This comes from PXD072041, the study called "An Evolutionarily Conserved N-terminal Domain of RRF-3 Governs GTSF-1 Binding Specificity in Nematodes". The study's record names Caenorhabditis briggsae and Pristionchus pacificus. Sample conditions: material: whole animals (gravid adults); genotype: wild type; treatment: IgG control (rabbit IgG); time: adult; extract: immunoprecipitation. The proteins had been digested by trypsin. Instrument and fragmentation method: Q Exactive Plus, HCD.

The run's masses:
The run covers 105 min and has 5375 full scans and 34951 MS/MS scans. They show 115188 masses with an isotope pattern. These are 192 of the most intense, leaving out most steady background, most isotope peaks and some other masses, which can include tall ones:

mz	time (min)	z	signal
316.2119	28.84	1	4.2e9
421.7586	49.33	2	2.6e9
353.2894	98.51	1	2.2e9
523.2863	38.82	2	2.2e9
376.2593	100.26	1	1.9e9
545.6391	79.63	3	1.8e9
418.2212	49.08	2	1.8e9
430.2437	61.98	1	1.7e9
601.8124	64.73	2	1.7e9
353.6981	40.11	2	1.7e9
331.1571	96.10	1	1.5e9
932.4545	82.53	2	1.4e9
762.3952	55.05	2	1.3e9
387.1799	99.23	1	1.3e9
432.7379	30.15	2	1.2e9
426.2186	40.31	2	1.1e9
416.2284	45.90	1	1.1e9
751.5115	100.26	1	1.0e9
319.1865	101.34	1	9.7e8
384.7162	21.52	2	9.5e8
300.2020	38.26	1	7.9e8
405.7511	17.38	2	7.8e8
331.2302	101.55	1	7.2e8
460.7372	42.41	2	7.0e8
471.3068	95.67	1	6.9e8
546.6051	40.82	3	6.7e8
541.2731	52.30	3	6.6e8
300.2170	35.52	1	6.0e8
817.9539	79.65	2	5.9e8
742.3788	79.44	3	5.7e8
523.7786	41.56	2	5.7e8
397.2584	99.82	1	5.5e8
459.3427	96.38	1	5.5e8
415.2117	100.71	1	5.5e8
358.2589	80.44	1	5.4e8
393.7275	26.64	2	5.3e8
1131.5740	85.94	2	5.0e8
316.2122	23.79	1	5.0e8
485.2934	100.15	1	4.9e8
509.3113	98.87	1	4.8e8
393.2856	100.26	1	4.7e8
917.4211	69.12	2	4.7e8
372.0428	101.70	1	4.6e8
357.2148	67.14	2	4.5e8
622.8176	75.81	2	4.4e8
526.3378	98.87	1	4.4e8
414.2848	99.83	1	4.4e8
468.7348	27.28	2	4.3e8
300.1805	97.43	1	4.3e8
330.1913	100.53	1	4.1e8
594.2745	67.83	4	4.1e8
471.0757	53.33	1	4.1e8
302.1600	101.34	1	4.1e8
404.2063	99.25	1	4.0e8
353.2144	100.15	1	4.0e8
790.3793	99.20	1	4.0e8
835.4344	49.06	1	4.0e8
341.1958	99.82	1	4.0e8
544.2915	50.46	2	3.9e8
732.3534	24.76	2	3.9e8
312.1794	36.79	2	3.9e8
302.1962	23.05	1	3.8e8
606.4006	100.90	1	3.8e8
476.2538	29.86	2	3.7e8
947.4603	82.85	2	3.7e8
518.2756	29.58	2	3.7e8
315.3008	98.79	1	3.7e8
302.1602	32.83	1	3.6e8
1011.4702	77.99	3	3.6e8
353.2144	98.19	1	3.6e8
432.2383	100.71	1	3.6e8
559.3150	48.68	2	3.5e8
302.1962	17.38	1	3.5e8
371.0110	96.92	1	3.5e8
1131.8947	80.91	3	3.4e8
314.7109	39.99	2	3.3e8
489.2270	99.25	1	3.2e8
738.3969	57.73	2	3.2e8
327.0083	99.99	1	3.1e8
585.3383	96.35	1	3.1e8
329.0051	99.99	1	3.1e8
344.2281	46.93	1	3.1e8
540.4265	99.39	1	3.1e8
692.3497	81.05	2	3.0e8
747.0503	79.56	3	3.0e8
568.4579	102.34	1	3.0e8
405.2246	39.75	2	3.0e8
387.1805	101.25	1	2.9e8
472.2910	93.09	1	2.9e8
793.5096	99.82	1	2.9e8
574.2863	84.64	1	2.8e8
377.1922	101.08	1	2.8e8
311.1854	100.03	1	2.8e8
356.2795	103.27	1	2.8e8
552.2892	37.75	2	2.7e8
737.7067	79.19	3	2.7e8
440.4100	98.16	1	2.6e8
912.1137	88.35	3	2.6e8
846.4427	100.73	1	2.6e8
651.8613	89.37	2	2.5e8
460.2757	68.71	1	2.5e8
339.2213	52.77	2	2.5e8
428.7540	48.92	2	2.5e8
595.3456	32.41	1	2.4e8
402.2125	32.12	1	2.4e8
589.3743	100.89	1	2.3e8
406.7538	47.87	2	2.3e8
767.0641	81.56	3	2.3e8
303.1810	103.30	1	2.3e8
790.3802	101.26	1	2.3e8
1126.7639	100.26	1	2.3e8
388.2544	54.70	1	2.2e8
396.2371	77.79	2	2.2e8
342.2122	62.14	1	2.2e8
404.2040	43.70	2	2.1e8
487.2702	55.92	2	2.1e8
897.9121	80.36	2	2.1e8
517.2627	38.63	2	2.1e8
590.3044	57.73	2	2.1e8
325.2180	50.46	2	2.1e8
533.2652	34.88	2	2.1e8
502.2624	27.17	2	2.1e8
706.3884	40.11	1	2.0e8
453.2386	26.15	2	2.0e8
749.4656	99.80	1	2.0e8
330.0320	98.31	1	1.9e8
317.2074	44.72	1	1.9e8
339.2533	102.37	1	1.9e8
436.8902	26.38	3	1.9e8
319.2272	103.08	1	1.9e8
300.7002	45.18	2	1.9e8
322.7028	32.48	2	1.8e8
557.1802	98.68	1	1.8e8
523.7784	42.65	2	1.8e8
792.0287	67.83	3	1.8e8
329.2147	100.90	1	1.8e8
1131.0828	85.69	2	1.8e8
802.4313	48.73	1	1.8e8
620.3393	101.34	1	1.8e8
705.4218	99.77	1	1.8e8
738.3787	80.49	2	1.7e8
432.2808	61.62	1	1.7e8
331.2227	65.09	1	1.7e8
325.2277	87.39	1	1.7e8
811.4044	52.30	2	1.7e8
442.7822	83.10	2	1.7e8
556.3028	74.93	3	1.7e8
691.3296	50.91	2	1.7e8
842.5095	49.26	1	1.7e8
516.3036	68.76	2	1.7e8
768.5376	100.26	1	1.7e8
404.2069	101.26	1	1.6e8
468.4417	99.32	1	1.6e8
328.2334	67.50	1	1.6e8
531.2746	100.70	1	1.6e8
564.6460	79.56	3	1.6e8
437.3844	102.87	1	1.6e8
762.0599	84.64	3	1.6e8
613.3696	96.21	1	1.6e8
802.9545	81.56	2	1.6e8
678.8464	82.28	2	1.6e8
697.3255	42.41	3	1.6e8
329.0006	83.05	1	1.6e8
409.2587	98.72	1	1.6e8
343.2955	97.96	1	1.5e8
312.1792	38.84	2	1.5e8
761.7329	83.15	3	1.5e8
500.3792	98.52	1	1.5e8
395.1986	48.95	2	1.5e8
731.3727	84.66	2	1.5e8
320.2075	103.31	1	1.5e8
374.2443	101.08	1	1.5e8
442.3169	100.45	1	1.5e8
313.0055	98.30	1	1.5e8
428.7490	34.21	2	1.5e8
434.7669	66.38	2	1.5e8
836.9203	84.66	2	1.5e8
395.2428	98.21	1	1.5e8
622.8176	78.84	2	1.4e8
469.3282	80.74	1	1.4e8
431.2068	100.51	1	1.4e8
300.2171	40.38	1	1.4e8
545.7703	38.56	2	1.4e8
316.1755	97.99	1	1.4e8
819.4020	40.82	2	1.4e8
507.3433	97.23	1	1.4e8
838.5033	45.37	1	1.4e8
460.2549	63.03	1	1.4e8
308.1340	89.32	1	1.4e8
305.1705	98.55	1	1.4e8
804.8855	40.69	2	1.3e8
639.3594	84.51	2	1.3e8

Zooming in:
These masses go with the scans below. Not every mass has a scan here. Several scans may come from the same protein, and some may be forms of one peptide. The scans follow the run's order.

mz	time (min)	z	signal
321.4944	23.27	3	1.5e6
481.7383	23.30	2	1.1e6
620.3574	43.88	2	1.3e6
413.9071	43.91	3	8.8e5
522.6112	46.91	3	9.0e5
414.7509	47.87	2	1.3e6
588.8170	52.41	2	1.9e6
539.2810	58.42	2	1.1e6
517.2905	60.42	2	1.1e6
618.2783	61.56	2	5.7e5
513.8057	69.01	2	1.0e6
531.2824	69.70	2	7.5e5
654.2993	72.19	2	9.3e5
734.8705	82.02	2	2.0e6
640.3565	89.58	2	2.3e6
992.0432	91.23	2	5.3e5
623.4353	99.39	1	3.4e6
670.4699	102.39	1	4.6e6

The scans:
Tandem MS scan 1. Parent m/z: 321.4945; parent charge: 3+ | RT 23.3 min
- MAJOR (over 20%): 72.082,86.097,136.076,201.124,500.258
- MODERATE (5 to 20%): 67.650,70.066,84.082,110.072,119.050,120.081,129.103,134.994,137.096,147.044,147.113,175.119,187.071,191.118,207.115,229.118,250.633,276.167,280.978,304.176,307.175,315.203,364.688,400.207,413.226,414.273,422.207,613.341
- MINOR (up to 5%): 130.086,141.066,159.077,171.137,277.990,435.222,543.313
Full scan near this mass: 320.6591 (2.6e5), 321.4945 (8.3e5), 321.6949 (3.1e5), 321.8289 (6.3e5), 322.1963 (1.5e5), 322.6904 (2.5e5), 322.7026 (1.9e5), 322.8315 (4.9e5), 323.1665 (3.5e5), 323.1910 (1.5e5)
Matched peaks: [(86.097, "L/I immonium"), (110.072, "H immonium"), (136.076, "Y immonium"), (159.077, "int AD-CO"), (175.119, "y1"), (187.071, "int AD"), (201.124, "int LS"), (207.115, "y3^2+"), (229.118, "int DL"), (250.633, "y4^2+"), (276.167, "y2"), (307.175, "y5^2+"), (364.688, "y6^2+"), (400.207, "y7^2+"), (413.226, "y3"), (500.258, "y4"), (613.341, "y5")]
Candidate peptides: {"YADLSHTR": "99%"}
From: Probable arginine--tRNA ligase, cytoplasmic (WBGene00109464, A0A454XR76, Pristionchus pacificus)

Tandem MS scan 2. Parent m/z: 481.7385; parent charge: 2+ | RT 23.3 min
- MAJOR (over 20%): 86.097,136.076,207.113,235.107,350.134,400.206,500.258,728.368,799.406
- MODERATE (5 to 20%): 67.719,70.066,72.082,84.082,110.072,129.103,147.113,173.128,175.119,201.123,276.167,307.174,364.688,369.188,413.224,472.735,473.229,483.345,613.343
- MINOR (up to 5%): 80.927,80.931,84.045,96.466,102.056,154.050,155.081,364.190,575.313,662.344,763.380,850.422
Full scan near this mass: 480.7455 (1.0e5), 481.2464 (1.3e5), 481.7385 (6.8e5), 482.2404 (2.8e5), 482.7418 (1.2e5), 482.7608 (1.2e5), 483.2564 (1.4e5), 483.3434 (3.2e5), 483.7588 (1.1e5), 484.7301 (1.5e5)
Same neutral mass as scan 1, in a different charge state and at about the same time. Recurring here: scan 1's y1, y2, y3, y4, y5, y5^2+, y6^2+ and y7^2+.
Matched peaks: [(86.097, "L/I immonium"), (110.072, "H immonium"), (136.076, "Y immonium"), (173.128, "int LS-CO"), (175.119, "y1"), (201.123, "int LS"), (207.113, "a2"), (235.107, "b2"), (276.167, "y2"), (307.174, "y5^2+"), (350.134, "b3"), (364.688, "y6^2+"), (400.206, "y7^2+"), (413.224, "y3"), (472.735, "p-H2O^2+"), (473.229, "p-NH3^2+"), (500.258, "y4"), (613.343, "y5"), (728.368, "y6"), (799.406, "y7")]
Candidate peptides: {"YADLSHTR": "99%"}
From: Probable arginine--tRNA ligase, cytoplasmic (WBGene00109464, A0A454XR76, Pristionchus pacificus)

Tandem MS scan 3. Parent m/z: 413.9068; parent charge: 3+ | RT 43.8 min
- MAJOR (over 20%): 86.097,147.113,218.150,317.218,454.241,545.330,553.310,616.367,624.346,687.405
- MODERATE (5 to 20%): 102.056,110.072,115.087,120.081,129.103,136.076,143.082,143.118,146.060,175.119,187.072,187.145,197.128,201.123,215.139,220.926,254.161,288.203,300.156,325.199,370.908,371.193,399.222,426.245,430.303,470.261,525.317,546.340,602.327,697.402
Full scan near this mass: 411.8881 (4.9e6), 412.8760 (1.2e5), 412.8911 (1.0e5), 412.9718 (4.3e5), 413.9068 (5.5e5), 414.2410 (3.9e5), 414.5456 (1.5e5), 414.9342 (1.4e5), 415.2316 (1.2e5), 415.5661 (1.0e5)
Matched peaks: [(86.097, "L/I immonium"), (102.056, "E immonium"), (115.087, "int AA-CO"), (129.103, "y1-H2O"), (143.082, "int AA"), (147.113, "y1"), (187.072, "int AD"), (201.123, "y2-NH3"), (218.150, "y2"), (254.161, "b2"), (300.156, "int AEV"), (317.218, "y3"), (325.199, "b3"), (371.193, "int AEVA"), (399.222, "int ADIV"), (426.245, "a4"), (430.303, "y4"), (454.241, "b4"), (525.317, "a5"), (545.330, "y5"), (553.310, "b5"), (616.367, "y6"), (624.346, "b6"), (687.405, "y7")]
Candidate peptides: {"RPAEVAADIVAK": "99%"}
From: Probable arginine--tRNA ligase, cytoplasmic (WBGene00109464, A0A454XR76, Pristionchus pacificus)

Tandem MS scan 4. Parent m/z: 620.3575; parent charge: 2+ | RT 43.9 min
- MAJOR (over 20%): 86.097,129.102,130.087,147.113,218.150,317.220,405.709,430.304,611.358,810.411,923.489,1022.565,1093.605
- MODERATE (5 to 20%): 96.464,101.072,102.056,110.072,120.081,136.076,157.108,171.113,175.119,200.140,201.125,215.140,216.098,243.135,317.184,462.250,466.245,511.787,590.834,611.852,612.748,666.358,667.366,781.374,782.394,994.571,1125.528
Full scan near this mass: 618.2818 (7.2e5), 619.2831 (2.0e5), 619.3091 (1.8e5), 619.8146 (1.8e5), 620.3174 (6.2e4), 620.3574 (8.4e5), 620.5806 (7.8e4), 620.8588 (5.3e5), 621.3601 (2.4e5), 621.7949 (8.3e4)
Same neutral mass as scan 3, at another charge and at about the same time. Shared peaks include scan 3's y1, y2, y3 and y4.
Matched peaks: [(86.097, "L/I immonium"), (102.056, "E immonium"), (129.102, "y1-H2O"), (130.087, "y1-NH3"), (147.113, "y1"), (171.113, "int VA"), (200.140, "y2-H2O"), (201.125, "y2-NH3"), (218.150, "y2"), (317.220, "y3"), (405.709, "b8^2+"), (430.304, "y4"), (462.250, "b9^2+"), (511.787, "b10^2+"), (611.358, "p-H2O^2+"), (611.852, "p-NH3^2+"), (810.411, "b8"), (923.489, "b9"), (994.571, "a10"), (1022.565, "b10"), (1093.605, "b11")]
Candidate peptides: {"RPAEVAADIVAK": "90%"}
From: Probable arginine--tRNA ligase, cytoplasmic (WBGene00109464, A0A454XR76, Pristionchus pacificus)

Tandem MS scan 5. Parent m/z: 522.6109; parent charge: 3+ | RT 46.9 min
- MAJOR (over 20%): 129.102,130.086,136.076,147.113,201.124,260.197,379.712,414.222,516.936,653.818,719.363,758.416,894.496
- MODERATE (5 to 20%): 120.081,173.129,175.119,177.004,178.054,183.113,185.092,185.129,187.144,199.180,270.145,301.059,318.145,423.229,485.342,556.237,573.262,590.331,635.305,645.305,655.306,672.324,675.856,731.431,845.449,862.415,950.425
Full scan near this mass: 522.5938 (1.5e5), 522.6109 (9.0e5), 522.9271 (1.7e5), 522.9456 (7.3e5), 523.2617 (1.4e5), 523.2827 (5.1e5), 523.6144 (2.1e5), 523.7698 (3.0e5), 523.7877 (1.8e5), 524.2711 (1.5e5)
Matched peaks: [(129.102, "y1-H2O"), (130.086, "y1-NH3"), (136.076, "Y immonium"), (147.113, "y1"), (260.197, "y2"), (516.936, "p-NH3^3+"), (556.237, "b5-NH3"), (573.262, "b5"), (645.305, "b11-NH3^2+"), (653.818, "b11^2+"), (655.306, "b6-NH3"), (672.324, "b6"), (675.856, "y11^2+"), (719.363, "y12^2+"), (731.431, "y6"), (894.496, "y7"), (950.425, "b8")]
Candidate peptides: {"KSNNEVYDKLDIK": "99%"}
From: Probable arginine--tRNA ligase, cytoplasmic (WBGene00109464, A0A454XR76, Pristionchus pacificus)

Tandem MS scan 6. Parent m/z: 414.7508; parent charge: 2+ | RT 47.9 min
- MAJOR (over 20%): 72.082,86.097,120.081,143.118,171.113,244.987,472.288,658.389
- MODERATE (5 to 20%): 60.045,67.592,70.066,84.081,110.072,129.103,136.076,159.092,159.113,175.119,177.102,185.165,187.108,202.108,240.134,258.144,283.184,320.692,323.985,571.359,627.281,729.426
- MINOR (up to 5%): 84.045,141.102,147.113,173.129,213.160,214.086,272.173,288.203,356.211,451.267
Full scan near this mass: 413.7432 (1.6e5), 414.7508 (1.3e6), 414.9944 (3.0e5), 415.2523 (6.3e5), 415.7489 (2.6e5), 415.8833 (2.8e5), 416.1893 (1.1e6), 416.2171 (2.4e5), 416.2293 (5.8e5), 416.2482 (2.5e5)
Matched peaks: [(60.045, "a1"), (70.066, "P immonium"), (72.082, "V immonium"), (86.097, "L/I immonium"), (175.119, "y1"), (240.134, "b3-H2O"), (258.144, "b3"), (288.203, "y2"), (472.288, "y4"), (571.359, "y5")]
Candidate peptides: {"SAVVSPIR": "40%", "VAELGAIR": "10%"}
From: Bromo domain-containing protein (WBGene00304656, A0A8R1Z7J2, Pristionchus pacificus), if the peptide is right

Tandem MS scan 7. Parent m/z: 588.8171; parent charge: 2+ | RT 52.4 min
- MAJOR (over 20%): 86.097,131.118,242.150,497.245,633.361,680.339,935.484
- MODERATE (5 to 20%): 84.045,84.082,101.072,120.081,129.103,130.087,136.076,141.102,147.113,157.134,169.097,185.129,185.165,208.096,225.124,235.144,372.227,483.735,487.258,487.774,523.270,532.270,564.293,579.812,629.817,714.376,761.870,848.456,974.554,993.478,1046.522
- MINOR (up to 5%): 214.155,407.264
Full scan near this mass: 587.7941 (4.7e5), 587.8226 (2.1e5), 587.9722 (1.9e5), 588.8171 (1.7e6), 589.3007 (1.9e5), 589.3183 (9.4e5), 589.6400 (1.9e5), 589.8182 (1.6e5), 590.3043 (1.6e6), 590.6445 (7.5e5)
Matched peaks: [(84.045, "E-H2O immonium"), (84.082, "K-NH3 immonium"), (86.097, "L/I immonium"), (101.072, "Q immonium"), (120.081, "F immonium"), (129.103, "y1-H2O"), (130.087, "y1-NH3"), (147.113, "y1"), (214.155, "a2"), (225.124, "b2-NH3"), (242.150, "b2"), (407.264, "y3"), (487.258, "int PEFI"), (523.270, "y9-H2O^2+"), (532.270, "y9^2+"), (579.812, "p-H2O^2+"), (633.361, "y5"), (848.456, "y7"), (935.484, "y8"), (1046.522, "y9-NH3")]
Candidate peptides: {"LQSSQPEFIK": "99%"}
From: Probable arginine--tRNA ligase, cytoplasmic (WBGene00109464, A0A454XR76, Pristionchus pacificus)

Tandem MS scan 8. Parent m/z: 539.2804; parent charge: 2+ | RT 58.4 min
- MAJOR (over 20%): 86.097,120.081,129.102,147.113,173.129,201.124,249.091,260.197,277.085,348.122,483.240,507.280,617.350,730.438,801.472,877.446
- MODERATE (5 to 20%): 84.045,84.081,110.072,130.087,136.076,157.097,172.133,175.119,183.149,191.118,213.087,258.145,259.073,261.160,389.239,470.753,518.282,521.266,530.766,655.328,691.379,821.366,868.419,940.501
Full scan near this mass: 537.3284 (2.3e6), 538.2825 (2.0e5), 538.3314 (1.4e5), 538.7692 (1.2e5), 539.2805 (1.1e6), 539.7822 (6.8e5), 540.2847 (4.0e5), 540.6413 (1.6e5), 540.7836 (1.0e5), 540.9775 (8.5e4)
Matched peaks: [(84.045, "E-H2O immonium"), (84.081, "K-NH3 immonium"), (86.097, "L/I immonium"), (129.102, "y1-H2O"), (130.087, "y1-NH3"), (147.113, "y1"), (213.087, "b2-CH4SO"), (249.091, "a2"), (259.073, "b2-H2O"), (260.197, "y2"), (277.085, "b2"), (348.122, "b3"), (389.239, "y3"), (507.280, "p-CH4SO^2+"), (518.282, "y4"), (530.766, "p-NH3^2+"), (617.350, "y5"), (730.438, "y6"), (801.472, "y7")]
Candidate peptides: {"M[+15.9949]EAIVEELK": "99%"}
From: Probable arginine--tRNA ligase, cytoplasmic (WBGene00109464, A0A454XR76, Pristionchus pacificus)

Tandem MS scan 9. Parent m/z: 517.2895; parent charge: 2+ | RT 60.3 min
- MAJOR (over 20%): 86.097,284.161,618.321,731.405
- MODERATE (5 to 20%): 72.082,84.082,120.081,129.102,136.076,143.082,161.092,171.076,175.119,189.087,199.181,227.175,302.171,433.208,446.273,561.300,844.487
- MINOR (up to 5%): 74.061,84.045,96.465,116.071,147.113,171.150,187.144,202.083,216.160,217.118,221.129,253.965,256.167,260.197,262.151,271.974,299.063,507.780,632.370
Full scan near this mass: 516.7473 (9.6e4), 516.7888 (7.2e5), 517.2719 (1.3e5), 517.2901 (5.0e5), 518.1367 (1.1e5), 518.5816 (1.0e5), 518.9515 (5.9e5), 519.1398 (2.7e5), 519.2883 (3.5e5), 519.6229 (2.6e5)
Matched peaks: [(74.061, "T immonium"), (86.097, "L/I immonium"), (161.092, "a2"), (171.076, "b2-H2O"), (175.119, "y1"), (189.087, "b2"), (199.181, "int II-CO"), (227.175, "int II"), (262.151, "y2"), (284.161, "b3-H2O"), (302.171, "b3"), (446.273, "y4"), (507.780, "p-H2O^2+"), (561.300, "y5"), (618.321, "y6"), (731.405, "y7"), (844.487, "y8")]
Candidate peptides: {"STIIGDAISR as its M+1 isotope": "99%"}
From: Probable arginine--tRNA ligase, cytoplasmic (WBGene00109464, A0A454XR76, Pristionchus pacificus)

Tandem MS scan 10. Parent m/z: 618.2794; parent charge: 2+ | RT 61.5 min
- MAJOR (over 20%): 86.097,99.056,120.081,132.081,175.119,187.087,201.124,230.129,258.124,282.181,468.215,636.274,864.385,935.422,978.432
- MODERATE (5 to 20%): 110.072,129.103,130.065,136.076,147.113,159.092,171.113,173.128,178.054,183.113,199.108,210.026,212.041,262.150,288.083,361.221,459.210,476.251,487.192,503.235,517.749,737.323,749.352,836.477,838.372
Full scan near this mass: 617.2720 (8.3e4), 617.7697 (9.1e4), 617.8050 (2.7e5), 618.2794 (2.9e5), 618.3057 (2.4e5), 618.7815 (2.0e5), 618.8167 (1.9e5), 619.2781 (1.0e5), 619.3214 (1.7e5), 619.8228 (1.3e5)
Matched peaks: [(86.097, "L/I immonium"), (159.092, "W immonium"), (175.119, "y1"), (230.129, "a2"), (258.124, "b2"), (262.150, "y2"), (361.221, "y3"), (476.251, "y4"), (487.192, "b4"), (636.274, "y5"), (749.352, "y6"), (864.385, "y7"), (978.432, "y8")]
Candidate peptides: {"AWNDIC[+57.0215]DVSR": "99%"}
From: Probable arginine--tRNA ligase, cytoplasmic (WBGene00109464, A0A454XR76, Pristionchus pacificus)

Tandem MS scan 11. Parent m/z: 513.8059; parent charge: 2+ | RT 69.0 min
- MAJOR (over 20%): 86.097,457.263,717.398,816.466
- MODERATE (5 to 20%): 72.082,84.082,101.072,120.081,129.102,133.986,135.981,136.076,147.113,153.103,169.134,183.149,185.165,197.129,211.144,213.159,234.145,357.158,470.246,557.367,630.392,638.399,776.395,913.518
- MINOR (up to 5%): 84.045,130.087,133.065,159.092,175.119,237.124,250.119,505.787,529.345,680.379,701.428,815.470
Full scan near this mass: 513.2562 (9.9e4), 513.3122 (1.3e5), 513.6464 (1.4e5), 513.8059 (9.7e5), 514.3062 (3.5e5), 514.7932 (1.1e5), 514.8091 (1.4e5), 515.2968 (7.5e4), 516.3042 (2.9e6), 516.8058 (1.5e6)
Matched peaks: [(72.082, "V immonium"), (84.082, "K-NH3 immonium"), (86.097, "L/I immonium"), (129.102, "y1-H2O"), (130.087, "y1-NH3"), (147.113, "y1"), (169.134, "int PV-CO"), (183.149, "a2"), (197.129, "int PV"), (211.144, "b2"), (234.145, "y2"), (357.158, "int PVC[+57.0215]"), (457.263, "y8^2+"), (470.246, "b4"), (557.367, "y5"), (680.379, "b6"), (717.398, "y6"), (816.466, "y7"), (913.518, "y8")]
Candidate peptides: {"LPVC[+57.0215]PLISK": "99%"}
From: Probable arginine--tRNA ligase, cytoplasmic (WBGene00109464, A0A454XR76, Pristionchus pacificus)

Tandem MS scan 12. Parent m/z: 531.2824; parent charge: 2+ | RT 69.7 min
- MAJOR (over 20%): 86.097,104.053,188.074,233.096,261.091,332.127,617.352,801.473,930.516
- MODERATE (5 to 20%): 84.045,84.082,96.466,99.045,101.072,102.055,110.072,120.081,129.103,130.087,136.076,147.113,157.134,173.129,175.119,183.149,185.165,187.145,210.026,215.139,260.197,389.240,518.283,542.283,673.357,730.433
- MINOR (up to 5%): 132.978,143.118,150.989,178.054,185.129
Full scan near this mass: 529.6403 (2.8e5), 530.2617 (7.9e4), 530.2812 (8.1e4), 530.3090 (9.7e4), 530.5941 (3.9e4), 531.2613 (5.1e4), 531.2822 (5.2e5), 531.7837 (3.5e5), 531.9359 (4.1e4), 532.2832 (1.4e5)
Against scan 8, the neutral mass is about 16.00 Da lighter. Recurring here: that scan's y1, y2, y3, y4, y5, y6 and y7. Moved by the same mass: scan 8's b2 to 261.091, b3 to 332.127.
Matched peaks: [(84.045, "E-H2O immonium"), (84.082, "K-NH3 immonium"), (86.097, "L/I immonium"), (102.055, "E immonium"), (104.053, "M immonium"), (129.103, "y1-H2O"), (130.087, "y1-NH3"), (147.113, "y1"), (157.134, "int AI-CO"), (185.129, "int AI"), (233.096, "a2"), (260.197, "y2"), (261.091, "b2"), (332.127, "b3"), (389.240, "y3"), (518.283, "y4"), (617.352, "y5"), (730.433, "y6"), (801.473, "y7"), (930.516, "y8")]
Candidate peptides: {"MEAIVEELK": "99%"}
From: Probable arginine--tRNA ligase, cytoplasmic (WBGene00109464, A0A454XR76, Pristionchus pacificus)

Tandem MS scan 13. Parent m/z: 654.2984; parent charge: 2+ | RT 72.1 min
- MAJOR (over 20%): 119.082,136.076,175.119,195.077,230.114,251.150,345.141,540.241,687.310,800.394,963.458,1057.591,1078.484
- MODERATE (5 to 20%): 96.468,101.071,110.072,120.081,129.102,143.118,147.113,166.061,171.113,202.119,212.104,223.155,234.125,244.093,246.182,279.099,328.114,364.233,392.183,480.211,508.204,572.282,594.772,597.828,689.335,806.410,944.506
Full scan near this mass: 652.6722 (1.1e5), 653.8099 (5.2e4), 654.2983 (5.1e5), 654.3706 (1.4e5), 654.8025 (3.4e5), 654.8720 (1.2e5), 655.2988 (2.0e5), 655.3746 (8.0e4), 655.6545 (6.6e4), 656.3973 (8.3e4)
Matched peaks: [(101.071, "Q immonium"), (120.081, "F immonium"), (136.076, "Y immonium"), (175.119, "y1"), (202.119, "a2"), (212.104, "b2-H2O"), (230.114, "b2"), (244.093, "int QD"), (279.099, "int DY"), (328.114, "b3-NH3"), (345.141, "b3"), (392.183, "int DYI"), (480.211, "a4"), (508.204, "b4"), (540.241, "y4"), (594.772, "y9-H2O^2+"), (687.310, "y5"), (800.394, "y6"), (963.458, "y7"), (1078.484, "y8")]
Candidate peptides: {"TQDYIFSYDR": "99%"}
From: Probable arginine--tRNA ligase, cytoplasmic (WBGene00109464, A0A454XR76, Pristionchus pacificus)

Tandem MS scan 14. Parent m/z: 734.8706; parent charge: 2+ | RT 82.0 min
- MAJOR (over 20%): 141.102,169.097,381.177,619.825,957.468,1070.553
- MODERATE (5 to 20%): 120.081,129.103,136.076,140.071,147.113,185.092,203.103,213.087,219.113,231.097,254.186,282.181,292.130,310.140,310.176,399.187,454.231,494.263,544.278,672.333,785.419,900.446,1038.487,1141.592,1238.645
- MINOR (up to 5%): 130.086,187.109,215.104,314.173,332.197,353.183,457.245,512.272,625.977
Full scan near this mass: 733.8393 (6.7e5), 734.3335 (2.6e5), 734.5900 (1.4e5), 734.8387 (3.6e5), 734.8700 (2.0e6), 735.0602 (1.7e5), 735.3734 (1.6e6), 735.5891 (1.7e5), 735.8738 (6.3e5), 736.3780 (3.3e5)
Matched peaks: [(120.081, "F immonium"), (129.103, "y1-H2O"), (130.086, "y1-NH3"), (136.076, "Y immonium"), (141.102, "int PA-CO"), (147.113, "y1"), (169.097, "int PA"), (203.103, "a2"), (213.087, "b2-H2O"), (231.097, "b2"), (282.181, "int PAI"), (310.140, "b3-H2O"), (310.176, "y2"), (381.177, "b4-H2O"), (399.187, "b4"), (454.231, "int PAIGD"), (457.245, "y3"), (494.263, "b5-H2O"), (512.272, "b5"), (544.278, "y4"), (619.825, "y11^2+"), (672.333, "y5"), (785.419, "y6"), (900.446, "y7"), (957.468, "y8"), (1070.553, "y9"), (1141.592, "y10"), (1238.645, "y11")]
Candidate peptides: {"ETPAIGDLQSFYK": "99%"}
From: Probable arginine--tRNA ligase, cytoplasmic (WBGene00109464, A0A454XR76, Pristionchus pacificus)

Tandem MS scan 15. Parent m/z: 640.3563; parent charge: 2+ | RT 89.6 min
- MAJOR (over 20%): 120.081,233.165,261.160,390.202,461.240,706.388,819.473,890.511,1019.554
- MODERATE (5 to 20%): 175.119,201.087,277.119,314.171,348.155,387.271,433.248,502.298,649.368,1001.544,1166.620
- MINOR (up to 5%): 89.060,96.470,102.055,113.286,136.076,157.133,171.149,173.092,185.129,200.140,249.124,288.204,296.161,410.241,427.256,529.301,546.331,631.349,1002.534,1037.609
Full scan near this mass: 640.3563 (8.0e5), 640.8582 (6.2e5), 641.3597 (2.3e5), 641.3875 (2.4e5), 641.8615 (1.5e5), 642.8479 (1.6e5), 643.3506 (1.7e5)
Matched peaks: [(102.055, "E immonium"), (120.081, "F immonium"), (157.133, "int AI-CO"), (173.092, "int EA-CO"), (175.119, "y1"), (185.129, "int AI"), (201.087, "int EA"), (233.165, "a2"), (249.124, "int FE-CO"), (261.160, "b2"), (277.119, "int FE"), (288.204, "y2"), (296.161, "int EAI-H2O"), (314.171, "int EAI"), (348.155, "int FEA"), (387.271, "y3"), (390.202, "b3"), (410.241, "y7^2+"), (433.248, "a4"), (461.240, "b4"), (502.298, "y4"), (631.349, "b6"), (649.368, "y5"), (706.388, "y6"), (819.473, "y7"), (890.511, "y8"), (1001.544, "y9-H2O"), (1002.534, "y9-NH3"), (1019.554, "y9"), (1166.620, "y10")]
Candidate peptides: {"LFEAIGFDVLR": "99%"}
From: Probable arginine--tRNA ligase, cytoplasmic (WBGene00109464, A0A454XR76, Pristionchus pacificus)

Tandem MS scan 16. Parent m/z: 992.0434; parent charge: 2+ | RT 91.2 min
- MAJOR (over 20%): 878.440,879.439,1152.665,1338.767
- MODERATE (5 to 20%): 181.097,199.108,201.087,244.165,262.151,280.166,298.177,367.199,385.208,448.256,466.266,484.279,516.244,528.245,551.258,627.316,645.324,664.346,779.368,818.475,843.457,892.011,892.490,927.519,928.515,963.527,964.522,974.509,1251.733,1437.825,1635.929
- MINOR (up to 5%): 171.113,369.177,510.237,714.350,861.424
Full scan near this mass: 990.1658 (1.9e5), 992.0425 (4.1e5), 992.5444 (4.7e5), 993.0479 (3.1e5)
Matched peaks: [(171.113, "int PT-CO"), (181.097, "int PT-H2O"), (199.108, "int PT"), (201.087, "b2"), (244.165, "y2"), (280.166, "int PTV-H2O"), (298.177, "int PTV"), (385.208, "int PTVS"), (484.279, "int PTVSV"), (528.245, "b5-H2O"), (627.316, "b6-H2O"), (645.324, "b6"), (714.350, "b7-H2O"), (818.475, "y16^2+"), (843.457, "y8"), (892.011, "y17^2+"), (927.519, "y18^2+"), (1152.665, "y11"), (1251.733, "y12"), (1338.767, "y13"), (1437.825, "y14"), (1635.929, "y16")]
Candidate peptides: {"EAFPTVSVPLVLAEATNPK": "99%"}
From: Probable arginine--tRNA ligase, cytoplasmic (WBGene00109464, A0A454XR76, Pristionchus pacificus)

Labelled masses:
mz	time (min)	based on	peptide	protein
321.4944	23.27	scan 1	YADLSHTR	Probable arginine--tRNA ligase, cytoplasmic (A0A454XR76)
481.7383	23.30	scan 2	YADLSHTR	Probable arginine--tRNA ligase, cytoplasmic (A0A454XR76)
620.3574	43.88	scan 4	RPAEVAADIVAK	Probable arginine--tRNA ligase, cytoplasmic (A0A454XR76)
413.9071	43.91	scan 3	RPAEVAADIVAK	Probable arginine--tRNA ligase, cytoplasmic (A0A454XR76)
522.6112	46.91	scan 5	KSNNEVYDKLDIK	Probable arginine--tRNA ligase, cytoplasmic (A0A454XR76)
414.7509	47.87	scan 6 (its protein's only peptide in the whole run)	SAVVSPIR (only a guess)	Bromo domain-containing protein (A0A8R1Z7J2), if the peptide is right (rests on one peptide)
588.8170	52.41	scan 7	LQSSQPEFIK	Probable arginine--tRNA ligase, cytoplasmic (A0A454XR76)
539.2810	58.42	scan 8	M[+15.9949]EAIVEELK	Probable arginine--tRNA ligase, cytoplasmic (A0A454XR76)
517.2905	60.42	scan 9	STIIGDAISR as its M+1 isotope	Probable arginine--tRNA ligase, cytoplasmic (A0A454XR76)
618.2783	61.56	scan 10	AWNDIC[+57.0215]DVSR	Probable arginine--tRNA ligase, cytoplasmic (A0A454XR76)
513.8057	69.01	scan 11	LPVC[+57.0215]PLISK	Probable arginine--tRNA ligase, cytoplasmic (A0A454XR76)
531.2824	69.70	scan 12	MEAIVEELK	Probable arginine--tRNA ligase, cytoplasmic (A0A454XR76)
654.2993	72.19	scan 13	TQDYIFSYDR	Probable arginine--tRNA ligase, cytoplasmic (A0A454XR76)
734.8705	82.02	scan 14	ETPAIGDLQSFYK	Probable arginine--tRNA ligase, cytoplasmic (A0A454XR76)
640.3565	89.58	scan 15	LFEAIGFDVLR	Probable arginine--tRNA ligase, cytoplasmic (A0A454XR76)
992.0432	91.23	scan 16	EAFPTVSVPLVLAEATNPK	Probable arginine--tRNA ligase, cytoplasmic (A0A454XR76)
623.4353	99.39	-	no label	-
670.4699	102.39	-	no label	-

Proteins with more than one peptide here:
- Scans 1, 2, 3, 4, 5, 7, 8, 9, 10, 11, 12, 13, 14, 15 and 16: 12 peptides of Probable arginine--tRNA ligase, cytoplasmic (WBGene00109464, A0A454XR76, Pristionchus pacificus). These scans cover residues 194-212, 236-256, 316-336, 364-376, 399-431, 444-452 and 607-624 of its 760 residues.